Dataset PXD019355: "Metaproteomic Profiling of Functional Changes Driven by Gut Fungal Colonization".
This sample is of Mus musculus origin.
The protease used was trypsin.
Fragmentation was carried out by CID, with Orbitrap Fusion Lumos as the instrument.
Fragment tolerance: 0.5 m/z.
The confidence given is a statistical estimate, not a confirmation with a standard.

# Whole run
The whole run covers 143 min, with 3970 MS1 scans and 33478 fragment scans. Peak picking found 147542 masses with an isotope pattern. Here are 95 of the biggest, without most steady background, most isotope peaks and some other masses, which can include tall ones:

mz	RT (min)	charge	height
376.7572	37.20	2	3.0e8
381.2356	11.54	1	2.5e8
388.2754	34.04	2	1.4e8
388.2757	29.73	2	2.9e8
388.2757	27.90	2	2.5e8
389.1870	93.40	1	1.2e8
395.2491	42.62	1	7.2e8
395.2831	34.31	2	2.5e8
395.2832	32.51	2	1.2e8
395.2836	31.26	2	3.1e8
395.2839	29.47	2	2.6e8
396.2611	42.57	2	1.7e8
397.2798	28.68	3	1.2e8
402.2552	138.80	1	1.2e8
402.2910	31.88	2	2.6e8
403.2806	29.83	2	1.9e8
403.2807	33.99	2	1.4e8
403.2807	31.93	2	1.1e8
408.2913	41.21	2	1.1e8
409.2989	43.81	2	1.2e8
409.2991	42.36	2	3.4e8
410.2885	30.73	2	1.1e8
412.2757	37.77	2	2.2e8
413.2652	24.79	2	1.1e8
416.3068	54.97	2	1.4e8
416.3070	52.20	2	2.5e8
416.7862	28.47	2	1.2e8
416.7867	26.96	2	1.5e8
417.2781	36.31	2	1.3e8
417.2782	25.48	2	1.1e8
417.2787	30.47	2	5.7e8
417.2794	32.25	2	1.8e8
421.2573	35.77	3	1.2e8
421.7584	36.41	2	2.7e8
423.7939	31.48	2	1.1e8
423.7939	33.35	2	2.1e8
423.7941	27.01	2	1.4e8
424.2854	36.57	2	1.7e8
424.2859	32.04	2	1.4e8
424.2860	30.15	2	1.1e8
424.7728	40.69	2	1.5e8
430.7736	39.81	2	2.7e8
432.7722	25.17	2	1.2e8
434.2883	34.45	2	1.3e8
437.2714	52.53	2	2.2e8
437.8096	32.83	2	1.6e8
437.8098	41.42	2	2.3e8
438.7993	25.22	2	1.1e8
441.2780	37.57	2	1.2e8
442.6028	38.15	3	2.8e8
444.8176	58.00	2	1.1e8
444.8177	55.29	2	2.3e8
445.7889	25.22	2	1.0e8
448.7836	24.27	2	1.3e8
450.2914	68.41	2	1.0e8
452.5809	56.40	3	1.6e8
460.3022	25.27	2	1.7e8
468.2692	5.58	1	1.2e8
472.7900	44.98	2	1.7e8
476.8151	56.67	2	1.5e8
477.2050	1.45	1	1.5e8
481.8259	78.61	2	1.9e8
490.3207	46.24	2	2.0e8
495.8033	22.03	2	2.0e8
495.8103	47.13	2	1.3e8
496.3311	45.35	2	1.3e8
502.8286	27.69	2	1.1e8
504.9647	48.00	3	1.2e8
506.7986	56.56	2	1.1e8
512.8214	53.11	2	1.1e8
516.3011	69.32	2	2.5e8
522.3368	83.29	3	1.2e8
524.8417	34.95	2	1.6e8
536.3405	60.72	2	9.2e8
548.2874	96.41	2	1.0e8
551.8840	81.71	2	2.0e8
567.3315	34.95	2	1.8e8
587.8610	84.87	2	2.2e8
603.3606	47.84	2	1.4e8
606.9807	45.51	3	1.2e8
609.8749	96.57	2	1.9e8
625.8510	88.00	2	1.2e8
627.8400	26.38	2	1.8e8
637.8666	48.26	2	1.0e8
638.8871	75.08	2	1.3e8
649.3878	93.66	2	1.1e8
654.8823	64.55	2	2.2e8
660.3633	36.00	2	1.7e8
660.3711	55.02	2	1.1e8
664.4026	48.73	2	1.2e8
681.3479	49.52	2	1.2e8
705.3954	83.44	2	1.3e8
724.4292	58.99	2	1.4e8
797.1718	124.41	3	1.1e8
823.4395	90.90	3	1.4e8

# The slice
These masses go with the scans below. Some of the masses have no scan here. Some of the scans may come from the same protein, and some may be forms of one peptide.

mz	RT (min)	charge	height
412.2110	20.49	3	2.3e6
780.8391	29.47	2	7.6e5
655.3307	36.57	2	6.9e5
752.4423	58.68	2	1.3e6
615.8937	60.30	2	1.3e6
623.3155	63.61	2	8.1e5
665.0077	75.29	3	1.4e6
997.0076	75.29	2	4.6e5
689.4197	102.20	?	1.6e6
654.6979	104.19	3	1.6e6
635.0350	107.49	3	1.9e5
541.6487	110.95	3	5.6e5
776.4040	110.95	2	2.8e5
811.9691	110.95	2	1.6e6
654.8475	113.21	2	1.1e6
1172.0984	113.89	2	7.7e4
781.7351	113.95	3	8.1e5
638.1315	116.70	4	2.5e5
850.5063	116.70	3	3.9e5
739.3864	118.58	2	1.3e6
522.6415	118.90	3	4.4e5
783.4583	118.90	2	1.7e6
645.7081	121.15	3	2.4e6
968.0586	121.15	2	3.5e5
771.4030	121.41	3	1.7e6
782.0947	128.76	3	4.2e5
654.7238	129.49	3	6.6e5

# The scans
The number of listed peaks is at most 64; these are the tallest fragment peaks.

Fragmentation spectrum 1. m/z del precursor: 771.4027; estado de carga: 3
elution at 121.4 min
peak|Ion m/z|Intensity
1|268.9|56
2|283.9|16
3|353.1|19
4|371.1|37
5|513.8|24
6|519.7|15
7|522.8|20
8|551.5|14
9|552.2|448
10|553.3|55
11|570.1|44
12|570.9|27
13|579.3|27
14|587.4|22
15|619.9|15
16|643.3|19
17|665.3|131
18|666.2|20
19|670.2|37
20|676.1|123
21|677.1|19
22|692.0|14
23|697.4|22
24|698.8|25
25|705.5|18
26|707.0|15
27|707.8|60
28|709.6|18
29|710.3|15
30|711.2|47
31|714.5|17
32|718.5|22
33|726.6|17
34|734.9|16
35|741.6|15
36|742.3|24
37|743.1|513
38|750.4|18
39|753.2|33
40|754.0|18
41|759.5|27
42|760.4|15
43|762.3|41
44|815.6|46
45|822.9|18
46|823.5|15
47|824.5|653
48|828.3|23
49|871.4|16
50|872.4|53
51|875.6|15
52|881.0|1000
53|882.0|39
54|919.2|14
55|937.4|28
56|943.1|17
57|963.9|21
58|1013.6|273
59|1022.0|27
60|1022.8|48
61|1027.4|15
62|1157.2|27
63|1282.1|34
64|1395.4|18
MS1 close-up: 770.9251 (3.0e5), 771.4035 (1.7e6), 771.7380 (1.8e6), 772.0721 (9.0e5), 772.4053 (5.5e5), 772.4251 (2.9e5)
Candidate: [TMT6plex]-TNGELAQTLQQAYLPSVSY
Chance of being right: 0.90
From: Chymotrypsin-like elastase family member 1 (Cela1, Q91X79)
Fragment matches: y2 (268.9), y5 (552.2), y5 isotope (553.3), b9 2+ (579.3), y6 (665.3), y6 isotope (666.2), b12 2+ (743.1), b13 2+ (824.5), y7 (828.3), b14 2+ (881.0), b17-H2O 2+ (1013.6), b17 2+ (1022.8)

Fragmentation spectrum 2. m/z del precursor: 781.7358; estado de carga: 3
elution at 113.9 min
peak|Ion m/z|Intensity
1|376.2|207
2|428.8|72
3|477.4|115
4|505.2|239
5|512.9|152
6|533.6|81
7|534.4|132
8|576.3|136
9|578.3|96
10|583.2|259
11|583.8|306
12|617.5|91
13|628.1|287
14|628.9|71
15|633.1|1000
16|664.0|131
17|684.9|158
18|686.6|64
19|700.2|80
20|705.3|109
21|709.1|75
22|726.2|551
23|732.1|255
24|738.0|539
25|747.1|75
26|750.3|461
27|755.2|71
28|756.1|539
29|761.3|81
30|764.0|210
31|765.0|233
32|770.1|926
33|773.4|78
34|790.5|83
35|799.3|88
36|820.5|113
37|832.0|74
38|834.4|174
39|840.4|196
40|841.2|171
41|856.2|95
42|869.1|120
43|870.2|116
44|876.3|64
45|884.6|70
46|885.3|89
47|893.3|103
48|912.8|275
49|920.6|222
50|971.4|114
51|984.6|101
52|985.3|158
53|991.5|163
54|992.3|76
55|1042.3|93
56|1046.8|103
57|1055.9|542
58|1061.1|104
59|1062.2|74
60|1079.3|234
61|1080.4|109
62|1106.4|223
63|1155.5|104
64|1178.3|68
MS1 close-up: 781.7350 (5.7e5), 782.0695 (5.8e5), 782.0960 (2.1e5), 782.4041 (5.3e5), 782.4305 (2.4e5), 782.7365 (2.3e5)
Candidate: [TMT6plex]-LNDHFPLVVWQTGSGTQTN
Chance of being right: 0.99
From: Fumarate hydratase, mitochondrial (Fh, P97807)
Fragment matches: b5 2+ (428.8), b6 2+ (477.4), b9 2+ (633.1), b10 2+ (726.2), b12 2+ (840.4), b13 2+ (869.1), y9-NH3 (876.3), y9 (893.3), b14 2+ (912.8), b16 2+ (991.5), b17 2+ (1055.9), b18 2+ (1106.4)

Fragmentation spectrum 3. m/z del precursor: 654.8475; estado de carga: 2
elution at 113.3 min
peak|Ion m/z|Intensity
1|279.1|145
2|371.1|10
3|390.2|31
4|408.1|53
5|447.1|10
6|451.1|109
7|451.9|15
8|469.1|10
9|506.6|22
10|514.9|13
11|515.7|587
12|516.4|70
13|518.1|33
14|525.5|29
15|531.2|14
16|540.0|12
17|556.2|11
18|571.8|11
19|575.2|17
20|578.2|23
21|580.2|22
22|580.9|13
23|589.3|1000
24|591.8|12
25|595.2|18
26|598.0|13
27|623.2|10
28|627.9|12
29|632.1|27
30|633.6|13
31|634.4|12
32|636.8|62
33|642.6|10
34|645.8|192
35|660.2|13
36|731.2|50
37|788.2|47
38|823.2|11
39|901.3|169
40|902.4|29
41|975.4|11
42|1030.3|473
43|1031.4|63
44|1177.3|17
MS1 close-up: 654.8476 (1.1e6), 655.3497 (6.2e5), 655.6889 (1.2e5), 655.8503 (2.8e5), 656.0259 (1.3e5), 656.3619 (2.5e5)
Candidate: [TMT6plex]-AETEAGLEFI
Chance of being right: 0.99
From: Microsomal triglyceride transfer protein large subunit (Mttp, O08601)
Fragment matches: y2 (279.1), y3-H2O (390.2), y3 (408.1), y5 (578.2), a4 (632.1), precursor-H2O 2+ (645.8), b5 (731.2), b6 (788.2), b7 (901.3), b7 isotope (902.4), b8 (1030.3), b8 isotope (1031.4)

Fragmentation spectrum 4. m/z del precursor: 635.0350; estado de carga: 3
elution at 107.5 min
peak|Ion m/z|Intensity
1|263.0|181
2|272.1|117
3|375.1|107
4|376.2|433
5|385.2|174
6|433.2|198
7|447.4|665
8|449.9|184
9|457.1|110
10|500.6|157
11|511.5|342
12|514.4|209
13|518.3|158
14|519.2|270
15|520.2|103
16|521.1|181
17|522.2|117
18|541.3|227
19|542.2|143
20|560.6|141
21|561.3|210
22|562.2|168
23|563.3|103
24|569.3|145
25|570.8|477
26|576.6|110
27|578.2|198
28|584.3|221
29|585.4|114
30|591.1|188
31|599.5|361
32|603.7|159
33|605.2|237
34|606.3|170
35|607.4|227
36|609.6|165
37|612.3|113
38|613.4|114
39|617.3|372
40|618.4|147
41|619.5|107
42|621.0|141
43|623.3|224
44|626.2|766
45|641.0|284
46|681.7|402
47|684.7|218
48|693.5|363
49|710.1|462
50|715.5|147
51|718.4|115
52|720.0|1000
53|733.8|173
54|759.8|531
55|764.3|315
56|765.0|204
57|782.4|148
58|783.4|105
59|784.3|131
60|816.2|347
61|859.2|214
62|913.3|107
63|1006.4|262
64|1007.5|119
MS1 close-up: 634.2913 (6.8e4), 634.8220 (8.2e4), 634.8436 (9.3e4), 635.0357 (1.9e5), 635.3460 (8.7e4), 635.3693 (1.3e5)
Candidate: [TMT6plex]-SVTLNN[Deamidated]YVQLGVLPR
Chance of being right: 0.25
Also possible: [TMT6plex]-SVTLN[Deamidated]NYVQLGVLPR (confidence 0.25); [TMT6plex]-DQIAQLEASLSAAK[TMT6plex] (confidence 0.20)
From: Chymotrypsin-like elastase family member 1 (Cela1, Q91X79), if the peptide is right
Fragment matches (best match): y2 (272.1), y3 (385.2), b7 2+ (511.5), y5 (541.3), b8 2+ (561.3), b10 2+ (681.7), b12 2+ (759.8), y7 (782.4)

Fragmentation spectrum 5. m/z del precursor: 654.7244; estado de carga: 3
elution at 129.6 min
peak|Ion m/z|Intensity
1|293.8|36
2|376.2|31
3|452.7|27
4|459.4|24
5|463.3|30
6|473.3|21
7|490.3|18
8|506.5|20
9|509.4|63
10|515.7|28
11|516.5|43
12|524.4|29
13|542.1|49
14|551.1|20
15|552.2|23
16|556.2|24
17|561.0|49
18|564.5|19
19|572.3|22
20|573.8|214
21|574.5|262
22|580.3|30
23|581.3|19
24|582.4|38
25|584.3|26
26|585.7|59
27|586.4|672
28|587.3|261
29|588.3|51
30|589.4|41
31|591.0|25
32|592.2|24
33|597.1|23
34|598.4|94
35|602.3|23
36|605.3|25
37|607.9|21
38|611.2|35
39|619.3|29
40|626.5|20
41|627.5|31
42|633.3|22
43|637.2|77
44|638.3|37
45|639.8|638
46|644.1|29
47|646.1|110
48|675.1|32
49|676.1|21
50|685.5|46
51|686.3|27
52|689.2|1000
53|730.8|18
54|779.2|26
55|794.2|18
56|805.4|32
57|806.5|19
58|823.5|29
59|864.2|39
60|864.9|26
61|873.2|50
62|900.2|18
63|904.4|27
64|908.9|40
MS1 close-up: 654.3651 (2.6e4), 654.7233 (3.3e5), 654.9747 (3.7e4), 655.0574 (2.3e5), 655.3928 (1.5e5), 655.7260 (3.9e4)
Candidate: [TMT6plex]-SFMPIVLEMVPLK[TMT6plex]
Chance of being right: 0.99
From: Cytochrome c oxidase subunit 2 (Mtco2, P00405)
Fragment matches: y1 (376.2), b8 2+ (573.8), y3 (586.4), y3 isotope (587.3), b9 2+ (639.8), y4 (685.5), b10 2+ (689.2), b5 (805.4), b5 isotope (806.5), b6 (904.4)

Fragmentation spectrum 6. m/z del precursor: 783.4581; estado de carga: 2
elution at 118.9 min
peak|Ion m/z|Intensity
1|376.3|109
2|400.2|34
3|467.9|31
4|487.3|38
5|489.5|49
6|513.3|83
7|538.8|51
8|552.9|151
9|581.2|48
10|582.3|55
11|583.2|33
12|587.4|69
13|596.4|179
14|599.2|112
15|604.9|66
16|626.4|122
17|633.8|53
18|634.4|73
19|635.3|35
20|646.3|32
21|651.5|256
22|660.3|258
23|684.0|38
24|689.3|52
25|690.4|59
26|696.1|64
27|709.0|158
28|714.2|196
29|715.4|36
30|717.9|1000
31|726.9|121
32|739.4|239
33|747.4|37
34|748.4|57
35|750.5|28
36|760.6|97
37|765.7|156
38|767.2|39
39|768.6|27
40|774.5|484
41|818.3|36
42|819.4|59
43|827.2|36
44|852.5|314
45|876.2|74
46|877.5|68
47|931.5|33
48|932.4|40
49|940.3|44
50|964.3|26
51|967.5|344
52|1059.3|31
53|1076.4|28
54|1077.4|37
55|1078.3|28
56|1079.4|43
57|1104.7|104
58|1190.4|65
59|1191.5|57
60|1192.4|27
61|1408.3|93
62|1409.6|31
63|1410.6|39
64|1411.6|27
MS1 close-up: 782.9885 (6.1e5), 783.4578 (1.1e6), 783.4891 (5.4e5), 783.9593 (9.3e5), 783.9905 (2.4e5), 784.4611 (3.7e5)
Candidate: [TMT6plex]-GLILLIDHSQDI
Chance of being right: 0.99
From: Microsomal triglyceride transfer protein large subunit (Mttp, O08601)
Fragment matches: b2 (400.2), b3 (513.3), b8 2+ (552.9), y5-H2O (581.2), b9 2+ (596.4), y5 (599.2), b4 (626.4), b10-H2O 2+ (651.5), b10 2+ (660.3), b11-H2O 2+ (709.0), y6 (714.2), b11 2+ (717.9), b5 (739.4), precursor-H2O 2+ (774.5), b6 (852.5), y8 (940.3), b7 (967.5), b8 (1104.7)

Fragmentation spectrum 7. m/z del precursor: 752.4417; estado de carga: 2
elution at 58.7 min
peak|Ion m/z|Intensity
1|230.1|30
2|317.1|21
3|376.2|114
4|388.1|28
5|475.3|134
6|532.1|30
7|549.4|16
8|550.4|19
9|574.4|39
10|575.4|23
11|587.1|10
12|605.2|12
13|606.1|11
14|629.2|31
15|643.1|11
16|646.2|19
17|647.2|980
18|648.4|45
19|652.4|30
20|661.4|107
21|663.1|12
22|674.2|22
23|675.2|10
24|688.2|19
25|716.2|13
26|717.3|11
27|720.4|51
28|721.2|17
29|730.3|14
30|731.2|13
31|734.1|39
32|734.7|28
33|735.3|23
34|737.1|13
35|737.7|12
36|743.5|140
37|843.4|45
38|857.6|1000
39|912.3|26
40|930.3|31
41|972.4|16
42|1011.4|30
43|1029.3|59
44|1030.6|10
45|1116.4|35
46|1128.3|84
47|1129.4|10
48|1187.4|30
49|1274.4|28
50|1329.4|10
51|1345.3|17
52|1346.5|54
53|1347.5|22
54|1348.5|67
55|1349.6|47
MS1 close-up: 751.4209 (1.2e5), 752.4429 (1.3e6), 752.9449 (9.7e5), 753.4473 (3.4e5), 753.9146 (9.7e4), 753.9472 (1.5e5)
Candidate: [TMT6plex]-SASGDPVSVVK[TMT6plex]
Chance of being right: 0.99
From: Microsomal triglyceride transfer protein large subunit (Mttp, O08601)
Fragment matches: b1 (317.1), y1 (376.2), b2 (388.1), y2 or b3 (475.3), b4 (532.1), y3 (574.4), b5-H2O (629.2), b5 (647.2), b5 isotope (648.4), y4 (661.4), precursor-H2O 2+ (743.5), b7 (843.4), y6 (857.6), b8-H2O (912.3), b8 (930.3), y9 (1116.4), b10 (1128.3), b10 isotope (1129.4), y10 (1187.4)

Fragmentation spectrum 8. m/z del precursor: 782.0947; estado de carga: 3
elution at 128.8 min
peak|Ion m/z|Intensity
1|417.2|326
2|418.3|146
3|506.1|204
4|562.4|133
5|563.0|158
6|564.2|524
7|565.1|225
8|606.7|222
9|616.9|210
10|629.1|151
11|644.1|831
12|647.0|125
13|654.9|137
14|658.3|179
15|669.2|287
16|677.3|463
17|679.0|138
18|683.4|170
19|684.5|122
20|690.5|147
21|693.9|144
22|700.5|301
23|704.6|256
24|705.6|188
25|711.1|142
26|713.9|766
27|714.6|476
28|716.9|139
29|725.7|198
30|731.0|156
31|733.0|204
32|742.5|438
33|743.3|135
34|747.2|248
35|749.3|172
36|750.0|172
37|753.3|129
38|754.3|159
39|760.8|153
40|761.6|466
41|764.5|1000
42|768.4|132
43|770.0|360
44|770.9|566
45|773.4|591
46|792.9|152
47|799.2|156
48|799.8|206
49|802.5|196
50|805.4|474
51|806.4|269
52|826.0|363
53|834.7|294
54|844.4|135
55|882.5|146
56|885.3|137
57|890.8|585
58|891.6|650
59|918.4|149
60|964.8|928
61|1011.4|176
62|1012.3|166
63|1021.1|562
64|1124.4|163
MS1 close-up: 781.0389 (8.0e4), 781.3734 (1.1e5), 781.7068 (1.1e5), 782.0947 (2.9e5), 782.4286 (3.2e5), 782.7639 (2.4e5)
Candidate: [TMT6plex]-LGDNLGPDLSNTLQIFLER
Chance of being right: 0.99
From: Cullin-associated NEDD8-dissociated protein 1 (Cand1, Q6ZQ38)
Fragment matches: y3 (417.2), b9 2+ (563.0), y4 (564.2), y4 isotope (565.1), y5 (677.3), b12 2+ (713.9), b5 (742.5), b13 2+ (770.9), y13 2+ (773.4), y6 (805.4), y6 isotope (806.4), b15 2+ (890.8), y7 (918.4), b16 2+ (964.8), b17 2+ (1021.1)

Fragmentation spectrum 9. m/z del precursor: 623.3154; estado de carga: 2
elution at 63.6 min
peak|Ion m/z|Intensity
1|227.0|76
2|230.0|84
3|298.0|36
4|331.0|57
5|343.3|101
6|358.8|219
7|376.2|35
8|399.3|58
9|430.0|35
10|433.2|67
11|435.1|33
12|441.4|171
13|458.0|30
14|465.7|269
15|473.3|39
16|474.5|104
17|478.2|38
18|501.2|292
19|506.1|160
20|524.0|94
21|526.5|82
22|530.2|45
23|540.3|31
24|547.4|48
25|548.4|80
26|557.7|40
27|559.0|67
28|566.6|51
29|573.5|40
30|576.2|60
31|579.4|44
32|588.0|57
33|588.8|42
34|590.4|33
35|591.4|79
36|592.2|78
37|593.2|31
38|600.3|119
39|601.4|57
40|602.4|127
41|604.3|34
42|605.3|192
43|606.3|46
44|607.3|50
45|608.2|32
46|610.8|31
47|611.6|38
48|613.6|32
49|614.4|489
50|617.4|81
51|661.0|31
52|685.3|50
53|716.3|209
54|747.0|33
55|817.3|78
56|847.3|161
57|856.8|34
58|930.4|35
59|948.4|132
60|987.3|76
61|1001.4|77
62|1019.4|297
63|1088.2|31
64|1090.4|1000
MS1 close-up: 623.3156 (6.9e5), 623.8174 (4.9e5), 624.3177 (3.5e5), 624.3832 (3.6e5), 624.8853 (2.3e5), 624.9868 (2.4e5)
Candidate: [TMT6plex]-SNWVMTAAH
Chance of being right: 0.99
From: Chymotrypsin-like elastase family member 1 (Cela1, Q91X79)
Fragment matches: y2 (227.0), y3 (298.0), y5 (530.2), b3-NH3 (600.3), b3-NH3 isotope (601.4), precursor-H2O 2+ (614.4), b3 (617.4), b4 (716.3), b5 (847.3), b6-H2O (930.4), b6 (948.4), b7-H2O (1001.4), b7 (1019.4), b8 (1090.4)

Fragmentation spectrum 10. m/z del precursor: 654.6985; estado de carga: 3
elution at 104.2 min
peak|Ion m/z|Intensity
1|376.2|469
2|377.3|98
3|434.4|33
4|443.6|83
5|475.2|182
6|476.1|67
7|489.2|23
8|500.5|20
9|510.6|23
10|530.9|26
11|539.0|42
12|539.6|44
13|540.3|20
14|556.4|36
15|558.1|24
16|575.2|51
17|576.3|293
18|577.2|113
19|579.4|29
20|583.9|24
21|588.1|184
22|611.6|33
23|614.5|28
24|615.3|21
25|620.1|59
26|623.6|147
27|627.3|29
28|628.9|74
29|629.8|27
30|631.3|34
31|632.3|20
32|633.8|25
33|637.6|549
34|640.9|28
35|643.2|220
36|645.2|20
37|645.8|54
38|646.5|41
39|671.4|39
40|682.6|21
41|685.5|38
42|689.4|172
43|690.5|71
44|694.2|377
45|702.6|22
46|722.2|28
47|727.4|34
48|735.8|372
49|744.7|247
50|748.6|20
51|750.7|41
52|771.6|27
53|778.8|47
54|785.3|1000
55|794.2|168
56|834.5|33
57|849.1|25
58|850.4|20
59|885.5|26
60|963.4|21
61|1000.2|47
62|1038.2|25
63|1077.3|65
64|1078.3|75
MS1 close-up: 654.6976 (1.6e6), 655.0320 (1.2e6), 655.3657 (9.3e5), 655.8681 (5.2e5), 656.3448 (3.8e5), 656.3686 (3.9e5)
Candidate: [TMT6plex]-MMDEINNPVLTVK[TMT6plex]
Chance of being right: 0.99
From: Cytochrome c oxidase subunit 2 (Mtco2, P00405)
Fragment matches: y1 (376.2), y1 isotope (377.3), y6 2+ (443.6), y2 (475.2), y2 isotope (476.1), y3 (576.3), y3 isotope (577.2), b8 2+ (588.1), b9 2+ (637.6), y4-H2O (671.4), y4 (689.4), y4 isotope (690.5), b10 2+ (694.2), y11 2+ (735.8), b11 2+ (744.7), b12 2+ (794.2), y6 (885.5), b6 (963.4), b7 (1077.3)

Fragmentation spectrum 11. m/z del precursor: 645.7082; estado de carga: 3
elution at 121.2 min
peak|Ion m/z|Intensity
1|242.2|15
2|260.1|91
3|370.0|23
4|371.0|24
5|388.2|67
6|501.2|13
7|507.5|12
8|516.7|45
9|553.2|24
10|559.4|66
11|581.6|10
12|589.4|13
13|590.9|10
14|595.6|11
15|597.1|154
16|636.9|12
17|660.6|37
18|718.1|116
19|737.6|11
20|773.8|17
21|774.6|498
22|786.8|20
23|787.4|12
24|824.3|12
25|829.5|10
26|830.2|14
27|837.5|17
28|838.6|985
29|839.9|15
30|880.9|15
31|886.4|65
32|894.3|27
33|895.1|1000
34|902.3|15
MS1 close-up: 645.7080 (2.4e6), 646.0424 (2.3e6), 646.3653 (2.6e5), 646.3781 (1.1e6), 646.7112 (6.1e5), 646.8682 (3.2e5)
Relative to scan 6, the neutral mass is about 369.20 Da heavier. The peaks in common include that scan's b8 2+, b10 2+ and b11 2+.
Candidate: [TMT6plex]-GLILLIDHSQDIQLQ
Chance of being right: 0.90
From: Microsomal triglyceride transfer protein large subunit (Mttp, O08601)
Fragment matches: y2 (260.1), y3-NH3 (371.0), y3 (388.2), b8 2+ (553.2), b10 2+ (660.6), b11 2+ (718.1), b12 2+ (774.6), b13 2+ (838.6), b14 2+ (895.1)

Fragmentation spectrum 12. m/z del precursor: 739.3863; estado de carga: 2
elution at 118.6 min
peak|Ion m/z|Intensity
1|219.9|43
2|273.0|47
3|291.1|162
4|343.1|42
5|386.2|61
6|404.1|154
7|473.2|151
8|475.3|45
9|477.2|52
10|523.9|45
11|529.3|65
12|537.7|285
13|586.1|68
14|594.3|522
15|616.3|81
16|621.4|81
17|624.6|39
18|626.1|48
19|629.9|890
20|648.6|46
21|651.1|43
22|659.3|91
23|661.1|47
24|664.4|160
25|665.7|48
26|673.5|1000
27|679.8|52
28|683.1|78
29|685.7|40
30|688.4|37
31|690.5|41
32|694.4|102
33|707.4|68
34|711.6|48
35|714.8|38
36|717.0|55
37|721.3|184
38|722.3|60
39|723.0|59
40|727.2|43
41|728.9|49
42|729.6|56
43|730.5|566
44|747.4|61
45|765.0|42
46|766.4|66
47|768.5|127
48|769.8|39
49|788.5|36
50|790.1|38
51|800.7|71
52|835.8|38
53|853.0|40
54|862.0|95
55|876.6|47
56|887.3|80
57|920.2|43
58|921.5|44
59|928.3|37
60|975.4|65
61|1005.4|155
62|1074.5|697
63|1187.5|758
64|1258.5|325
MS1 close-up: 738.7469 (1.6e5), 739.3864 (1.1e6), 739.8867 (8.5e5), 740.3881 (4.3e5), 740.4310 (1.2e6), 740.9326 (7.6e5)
Candidate: [TMT6plex]-ISWMNNVIASN
Chance of being right: 0.99
From: Chymotrypsin-like elastase family member 1 (Cela1, Q91X79)
Fragment matches: y2 (219.9), y3-H2O (273.0), y3 (291.1), b1 (343.1), y4-H2O (386.2), y4 (404.1), b3 (616.3), precursor-H2O 2+ (730.5), b4 (747.4), b6 (975.4), b7 (1074.5), b8 (1187.5), b9 (1258.5)

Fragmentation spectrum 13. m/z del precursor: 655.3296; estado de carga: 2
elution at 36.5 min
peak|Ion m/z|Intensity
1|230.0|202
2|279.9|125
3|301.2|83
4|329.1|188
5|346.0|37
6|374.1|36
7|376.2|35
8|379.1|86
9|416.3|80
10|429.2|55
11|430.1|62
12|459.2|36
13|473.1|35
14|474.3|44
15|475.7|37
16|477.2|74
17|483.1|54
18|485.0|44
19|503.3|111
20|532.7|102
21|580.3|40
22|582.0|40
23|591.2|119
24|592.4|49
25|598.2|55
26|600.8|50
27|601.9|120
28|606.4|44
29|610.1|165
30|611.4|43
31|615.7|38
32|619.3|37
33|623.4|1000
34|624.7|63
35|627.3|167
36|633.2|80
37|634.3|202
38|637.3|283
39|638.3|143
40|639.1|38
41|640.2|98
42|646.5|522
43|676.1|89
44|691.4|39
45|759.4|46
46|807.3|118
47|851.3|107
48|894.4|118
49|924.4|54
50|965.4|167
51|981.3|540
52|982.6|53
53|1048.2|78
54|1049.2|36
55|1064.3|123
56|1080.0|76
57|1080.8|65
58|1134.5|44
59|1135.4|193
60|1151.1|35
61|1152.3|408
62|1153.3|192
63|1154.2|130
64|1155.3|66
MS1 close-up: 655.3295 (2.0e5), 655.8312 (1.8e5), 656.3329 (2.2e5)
Candidate: [TMT6plex]-VSSMGC[Carbamidomethyl]NVAR
Chance of being right: 0.99
From: Chymotrypsin-like elastase family member 1 (Cela1, Q91X79)
Fragment matches: a1 (301.2), b1 (329.1), b2 (416.3), y4 (459.2), b3 (503.3), a4 (606.4), y5 (619.3), b4 (634.3), precursor-H2O 2+ (646.5), y6 (676.1), b5 (691.4), y7 (807.3), b6 (851.3), y8 (894.4), b7 (965.4), y9 (981.3), b9 (1135.4)

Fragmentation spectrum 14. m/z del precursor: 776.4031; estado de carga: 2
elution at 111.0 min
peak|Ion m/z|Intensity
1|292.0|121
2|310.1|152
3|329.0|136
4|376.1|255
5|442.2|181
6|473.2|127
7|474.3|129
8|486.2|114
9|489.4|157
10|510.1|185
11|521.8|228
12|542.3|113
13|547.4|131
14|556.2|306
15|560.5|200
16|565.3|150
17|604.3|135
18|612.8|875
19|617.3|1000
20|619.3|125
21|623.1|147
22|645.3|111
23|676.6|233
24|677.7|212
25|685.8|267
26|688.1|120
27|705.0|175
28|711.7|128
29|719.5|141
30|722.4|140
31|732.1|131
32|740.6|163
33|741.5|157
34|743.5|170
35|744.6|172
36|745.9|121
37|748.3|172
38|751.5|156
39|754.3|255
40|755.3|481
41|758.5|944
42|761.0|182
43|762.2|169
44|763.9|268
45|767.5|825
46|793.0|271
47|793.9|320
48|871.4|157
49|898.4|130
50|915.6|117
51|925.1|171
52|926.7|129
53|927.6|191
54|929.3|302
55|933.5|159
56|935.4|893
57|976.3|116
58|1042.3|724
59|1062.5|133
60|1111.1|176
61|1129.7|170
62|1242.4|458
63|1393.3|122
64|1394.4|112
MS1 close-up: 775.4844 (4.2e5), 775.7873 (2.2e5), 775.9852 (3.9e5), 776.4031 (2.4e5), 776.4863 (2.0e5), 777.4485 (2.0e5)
Candidate: [TMT6plex]-NSWPSQISLQY
Chance of being right: 0.99
From: Chymotrypsin-like elastase family member 1 (Cela1, Q91X79)
Fragment matches: y2-H2O (292.0), y2 (310.1), y4 (510.1), b3 (617.3), y5 (623.1), y6 (751.5), precursor-H2O 2+ (767.5), b6 (929.3), y8 (935.4), b7 (1042.3), b9 (1242.4)

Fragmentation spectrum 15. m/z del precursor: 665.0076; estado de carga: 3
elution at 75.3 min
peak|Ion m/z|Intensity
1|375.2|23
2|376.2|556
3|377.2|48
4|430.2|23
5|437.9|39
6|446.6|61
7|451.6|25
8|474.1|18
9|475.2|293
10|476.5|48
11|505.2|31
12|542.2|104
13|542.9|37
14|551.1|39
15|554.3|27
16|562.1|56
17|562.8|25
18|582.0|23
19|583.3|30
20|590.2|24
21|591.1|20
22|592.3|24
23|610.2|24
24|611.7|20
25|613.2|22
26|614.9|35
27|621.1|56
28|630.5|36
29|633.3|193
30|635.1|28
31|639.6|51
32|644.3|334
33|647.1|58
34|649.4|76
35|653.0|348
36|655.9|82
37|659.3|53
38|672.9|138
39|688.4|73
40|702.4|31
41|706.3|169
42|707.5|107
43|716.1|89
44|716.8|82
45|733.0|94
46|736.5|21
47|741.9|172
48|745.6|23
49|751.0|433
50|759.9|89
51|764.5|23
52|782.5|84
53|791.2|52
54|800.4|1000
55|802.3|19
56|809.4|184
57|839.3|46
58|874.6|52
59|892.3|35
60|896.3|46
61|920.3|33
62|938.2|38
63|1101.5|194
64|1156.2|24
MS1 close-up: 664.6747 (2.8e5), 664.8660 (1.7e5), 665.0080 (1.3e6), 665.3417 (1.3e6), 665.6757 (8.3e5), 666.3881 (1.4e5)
Candidate: [TMT6plex]-SIC[Carbamidomethyl]SSSSYWGSSVK[TMT6plex]
Chance of being right: 0.99
From: Chymotrypsin-like elastase family member 1 (Cela1, Q91X79)
Fragment matches: y1 (376.2), y1 isotope (377.2), b2 (430.2), y2 (475.2), b8-H2O 2+ (542.2), b3 (590.2), b9 2+ (644.3), y4 (649.4), b10 2+ (672.9), y5-H2O (688.4), y11 2+ (702.4), y5 (706.3), b11 2+ (716.1), b12-H2O 2+ (751.0), b12 2+ (759.9), b5 (764.5), y12 2+ (782.5), b13-H2O 2+ (800.4), b13 2+ (809.4), y6 (892.3), b8 (1101.5)

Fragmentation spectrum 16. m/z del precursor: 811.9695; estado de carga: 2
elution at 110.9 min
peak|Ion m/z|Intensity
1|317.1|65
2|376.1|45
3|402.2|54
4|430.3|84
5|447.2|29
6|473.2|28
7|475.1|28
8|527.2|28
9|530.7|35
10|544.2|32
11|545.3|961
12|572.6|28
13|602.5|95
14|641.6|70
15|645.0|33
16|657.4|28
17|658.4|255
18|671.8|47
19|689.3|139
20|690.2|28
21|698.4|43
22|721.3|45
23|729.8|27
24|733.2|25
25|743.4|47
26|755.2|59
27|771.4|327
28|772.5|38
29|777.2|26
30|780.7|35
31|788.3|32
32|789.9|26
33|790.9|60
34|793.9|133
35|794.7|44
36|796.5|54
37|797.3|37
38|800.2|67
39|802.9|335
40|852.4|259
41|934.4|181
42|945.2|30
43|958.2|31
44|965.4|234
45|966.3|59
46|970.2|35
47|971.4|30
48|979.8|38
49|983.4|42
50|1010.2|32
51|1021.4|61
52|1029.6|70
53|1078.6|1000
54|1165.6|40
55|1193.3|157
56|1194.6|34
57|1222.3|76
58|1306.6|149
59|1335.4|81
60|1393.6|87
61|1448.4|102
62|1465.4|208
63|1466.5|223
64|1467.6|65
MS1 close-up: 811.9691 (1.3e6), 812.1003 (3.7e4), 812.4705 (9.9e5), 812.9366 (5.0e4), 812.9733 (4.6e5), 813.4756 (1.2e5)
Candidate: [TMT6plex]-SLDILYSGSGILR
Chance of being right: 0.99
From: Microsomal triglyceride transfer protein large subunit (Mttp, O08601)
Fragment matches: b1 (317.1), a2 (402.2), b2 (430.3), y5 or b3 (545.3), y6 (602.5), b4 (658.4), y7 (689.3), y7 isotope (690.2), a5 (743.4), b5 (771.4), b5 isotope (772.5), precursor-H2O 2+ (802.9), y8 (852.4), b6 (934.4), y9 (965.4), y9 isotope (966.3), b7 (1021.4), y10 (1078.6), b9 (1165.6), y11 (1193.3), a10 (1194.6), y12 (1306.6), b11 (1335.4)

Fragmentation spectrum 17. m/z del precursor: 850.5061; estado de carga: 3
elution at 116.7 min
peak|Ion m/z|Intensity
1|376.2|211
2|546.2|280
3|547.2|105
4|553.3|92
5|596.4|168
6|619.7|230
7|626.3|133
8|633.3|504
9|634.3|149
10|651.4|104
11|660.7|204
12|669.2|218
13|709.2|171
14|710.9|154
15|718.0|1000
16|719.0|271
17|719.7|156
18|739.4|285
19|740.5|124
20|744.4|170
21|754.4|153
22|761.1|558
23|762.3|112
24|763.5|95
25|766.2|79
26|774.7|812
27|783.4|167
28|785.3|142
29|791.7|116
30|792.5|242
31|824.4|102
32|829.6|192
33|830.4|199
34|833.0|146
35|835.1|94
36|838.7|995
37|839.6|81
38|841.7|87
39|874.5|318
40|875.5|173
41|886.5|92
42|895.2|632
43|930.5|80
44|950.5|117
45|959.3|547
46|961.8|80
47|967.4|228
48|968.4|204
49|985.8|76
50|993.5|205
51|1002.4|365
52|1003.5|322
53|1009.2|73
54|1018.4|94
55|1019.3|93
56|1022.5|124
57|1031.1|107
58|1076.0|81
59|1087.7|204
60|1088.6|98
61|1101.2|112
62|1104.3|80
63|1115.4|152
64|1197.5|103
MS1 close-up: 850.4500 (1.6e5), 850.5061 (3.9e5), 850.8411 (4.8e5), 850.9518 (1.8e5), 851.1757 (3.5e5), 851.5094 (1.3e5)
Relative to scan 11, this peptide measures about 614.39 Da heavier. The peaks in common include scan 11's b10 2+, b11 2+, b12 2+, b13 2+ and b14 2+. Shifted by that mass: scan 11's y2 to 874.5 (y6 here).
Candidate: [TMT6plex]-GLILLIDHSQDIQLQSGLK[TMT6plex]
Chance of being right: 0.99
From: Microsomal triglyceride transfer protein large subunit (Mttp, O08601)
Fragment matches: y1 (376.2), y3 (546.2), y3 isotope (547.2), b9 2+ (596.4), b4 (626.3), y4 (633.3), y4 isotope (634.3), b10-H2O 2+ (651.4), b10 2+ (660.7), b11 2+ (718.0), b5 (739.4), b5 isotope (740.5), y5 (761.1), b12 2+ (774.7), y12 2+ (791.7), b13 2+ (838.7), y6 (874.5), y6 isotope (875.5), b14 2+ (895.2), b15 2+ (959.3), b7 (967.4), y7 or b16 2+ (1002.4), b17 2+ (1031.1), b18 2+ (1087.7), b8 (1104.3), y8 (1115.4)

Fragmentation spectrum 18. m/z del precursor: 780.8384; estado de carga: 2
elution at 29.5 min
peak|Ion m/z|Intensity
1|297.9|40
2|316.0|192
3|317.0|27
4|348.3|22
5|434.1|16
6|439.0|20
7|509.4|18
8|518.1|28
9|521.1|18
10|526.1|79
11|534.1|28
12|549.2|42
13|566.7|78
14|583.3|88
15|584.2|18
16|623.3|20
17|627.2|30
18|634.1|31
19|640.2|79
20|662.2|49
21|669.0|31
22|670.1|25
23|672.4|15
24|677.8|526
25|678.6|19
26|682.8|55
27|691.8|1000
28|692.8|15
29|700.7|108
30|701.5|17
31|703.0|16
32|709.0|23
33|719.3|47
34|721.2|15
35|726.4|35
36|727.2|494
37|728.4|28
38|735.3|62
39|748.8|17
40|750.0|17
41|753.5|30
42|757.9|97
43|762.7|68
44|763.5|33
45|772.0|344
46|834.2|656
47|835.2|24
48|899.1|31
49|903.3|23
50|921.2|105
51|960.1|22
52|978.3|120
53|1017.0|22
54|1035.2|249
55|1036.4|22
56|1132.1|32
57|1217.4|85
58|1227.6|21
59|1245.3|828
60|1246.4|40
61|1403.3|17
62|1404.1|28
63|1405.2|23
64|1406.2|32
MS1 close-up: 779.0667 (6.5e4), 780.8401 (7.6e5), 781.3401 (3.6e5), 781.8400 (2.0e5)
Candidate: [TMT6plex]-SGC[Carbamidomethyl]QGDSGGPLHC[Carbamidomethyl]
Chance of being right: 0.99
From: Chymotrypsin-like elastase family member 1 (Cela1, Q91X79)
Fragment matches: y2-H2O (297.9), y2 (316.0), y4 (526.1), b3 (534.1), y5 (583.3), y5 isotope (584.2), a4 (634.1), y6 (640.2), b4 (662.2), b12 2+ (691.8), b5 (719.3), y7 (727.2), y7 isotope (728.4), precursor-H2O 2+ (772.0), b6 (834.2), b6 isotope (835.2), b7-H2O (903.3), b7 (921.2), b8 (978.3), b9 (1035.2), b11-H2O (1227.6), b11 (1245.3), b11 isotope (1246.4)

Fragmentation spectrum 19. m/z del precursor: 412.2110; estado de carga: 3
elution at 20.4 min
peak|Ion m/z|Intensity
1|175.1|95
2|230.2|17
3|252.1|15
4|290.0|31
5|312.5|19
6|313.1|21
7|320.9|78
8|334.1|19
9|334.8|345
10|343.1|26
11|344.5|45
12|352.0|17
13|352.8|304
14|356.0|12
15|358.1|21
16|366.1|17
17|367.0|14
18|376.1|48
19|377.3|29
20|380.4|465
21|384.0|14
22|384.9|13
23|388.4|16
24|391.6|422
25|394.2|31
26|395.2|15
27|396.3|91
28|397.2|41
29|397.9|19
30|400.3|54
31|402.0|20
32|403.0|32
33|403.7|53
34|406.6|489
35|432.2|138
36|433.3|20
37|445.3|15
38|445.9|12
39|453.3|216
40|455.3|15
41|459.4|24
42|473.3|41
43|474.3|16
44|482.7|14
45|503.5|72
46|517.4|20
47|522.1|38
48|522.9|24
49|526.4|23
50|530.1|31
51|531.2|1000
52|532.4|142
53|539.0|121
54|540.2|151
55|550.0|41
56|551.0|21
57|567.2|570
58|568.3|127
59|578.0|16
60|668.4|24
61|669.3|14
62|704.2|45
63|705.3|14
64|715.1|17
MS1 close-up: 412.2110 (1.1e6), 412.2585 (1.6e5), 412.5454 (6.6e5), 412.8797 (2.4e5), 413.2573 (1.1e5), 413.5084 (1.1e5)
Candidate: [TMT6plex]-MAVHNYDR
Chance of being right: 0.99
From: Microsomal triglyceride transfer protein large subunit (Mttp, O08601)
Fragment matches: y1 (175.1), y2 (290.0), b4 2+ (334.8), y5 2+ (352.8), b5 2+ (391.6), b2 (432.2), b2 isotope (433.3), y3 (453.3), b6 2+ (473.3), b3 or b7 2+ (531.2), y4 (567.2), y4 isotope (568.3), b4 (668.4), y5 (704.2), y5 isotope (705.3)

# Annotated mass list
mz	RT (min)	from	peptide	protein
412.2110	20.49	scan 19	[TMT6plex]-MAVHNYDR	Mttp
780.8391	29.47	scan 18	[TMT6plex]-SGC[Carbamidomethyl]QGDSGGPLHC[Carbamidomethyl]	Cela1
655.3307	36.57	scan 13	[TMT6plex]-VSSMGC[Carbamidomethyl]NVAR	Cela1
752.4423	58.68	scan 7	[TMT6plex]-SASGDPVSVVK[TMT6plex]	Mttp
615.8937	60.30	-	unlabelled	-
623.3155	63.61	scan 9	[TMT6plex]-SNWVMTAAH	Cela1
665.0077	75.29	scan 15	[TMT6plex]-SIC[Carbamidomethyl]SSSSYWGSSVK[TMT6plex]	Cela1
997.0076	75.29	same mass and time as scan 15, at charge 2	[TMT6plex]-SIC[Carbamidomethyl]SSSSYWGSSVK[TMT6plex]	Cela1
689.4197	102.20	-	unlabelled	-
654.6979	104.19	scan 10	[TMT6plex]-MMDEINNPVLTVK[TMT6plex]	Mtco2
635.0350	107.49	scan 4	[TMT6plex]-SVTLNN[Deamidated]YVQLGVLPR (only a guess)	Cela1, if the peptide is right
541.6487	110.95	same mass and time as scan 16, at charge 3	[TMT6plex]-SLDILYSGSGILR	Mttp
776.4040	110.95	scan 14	[TMT6plex]-NSWPSQISLQY	Cela1
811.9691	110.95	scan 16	[TMT6plex]-SLDILYSGSGILR	Mttp
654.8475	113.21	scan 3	[TMT6plex]-AETEAGLEFI	Mttp
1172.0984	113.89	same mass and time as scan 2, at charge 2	[TMT6plex]-LNDHFPLVVWQTGSGTQTN	Fh
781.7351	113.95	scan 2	[TMT6plex]-LNDHFPLVVWQTGSGTQTN	Fh
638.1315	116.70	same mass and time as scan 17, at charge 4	[TMT6plex]-GLILLIDHSQDIQLQSGLK[TMT6plex]	Mttp
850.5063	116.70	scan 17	[TMT6plex]-GLILLIDHSQDIQLQSGLK[TMT6plex]	Mttp
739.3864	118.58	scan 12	[TMT6plex]-ISWMNNVIASN	Cela1
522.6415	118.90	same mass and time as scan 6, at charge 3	[TMT6plex]-GLILLIDHSQDI	Mttp
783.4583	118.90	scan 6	[TMT6plex]-GLILLIDHSQDI	Mttp
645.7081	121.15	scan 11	[TMT6plex]-GLILLIDHSQDIQLQ	Mttp
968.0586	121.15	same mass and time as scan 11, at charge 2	[TMT6plex]-GLILLIDHSQDIQLQ	Mttp
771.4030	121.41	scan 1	[TMT6plex]-TNGELAQTLQQAYLPSVSY	Cela1
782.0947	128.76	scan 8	[TMT6plex]-LGDNLGPDLSNTLQIFLER	Cand1
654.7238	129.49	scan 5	[TMT6plex]-SFMPIVLEMVPLK[TMT6plex]	Mtco2

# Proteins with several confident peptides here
- Scans 1, 9, 12, 13, 14, 15 and 18: 7 peptides of Chymotrypsin-like elastase family member 1 (Cela1, Q91X79). These scans cover residues 36-46, 63-71, 163-195, 208-220, 235-244 and 256-266 of its 266 residues. Scan 4 may belong here too.
- Scans 3, 6, 7, 11, 16, 17 and 19: 7 peptides of Microsomal triglyceride transfer protein large subunit (Mttp, O08601). These scans cover residues 599-606, 631-643, 718-747 and 804-813 of its 894 residues.
- Scans 5 and 10: 2 peptides of Cytochrome c oxidase subunit 2 (Mtco2, P00405). These scans cover residues 86-98 and 205-217 of its 227 residues.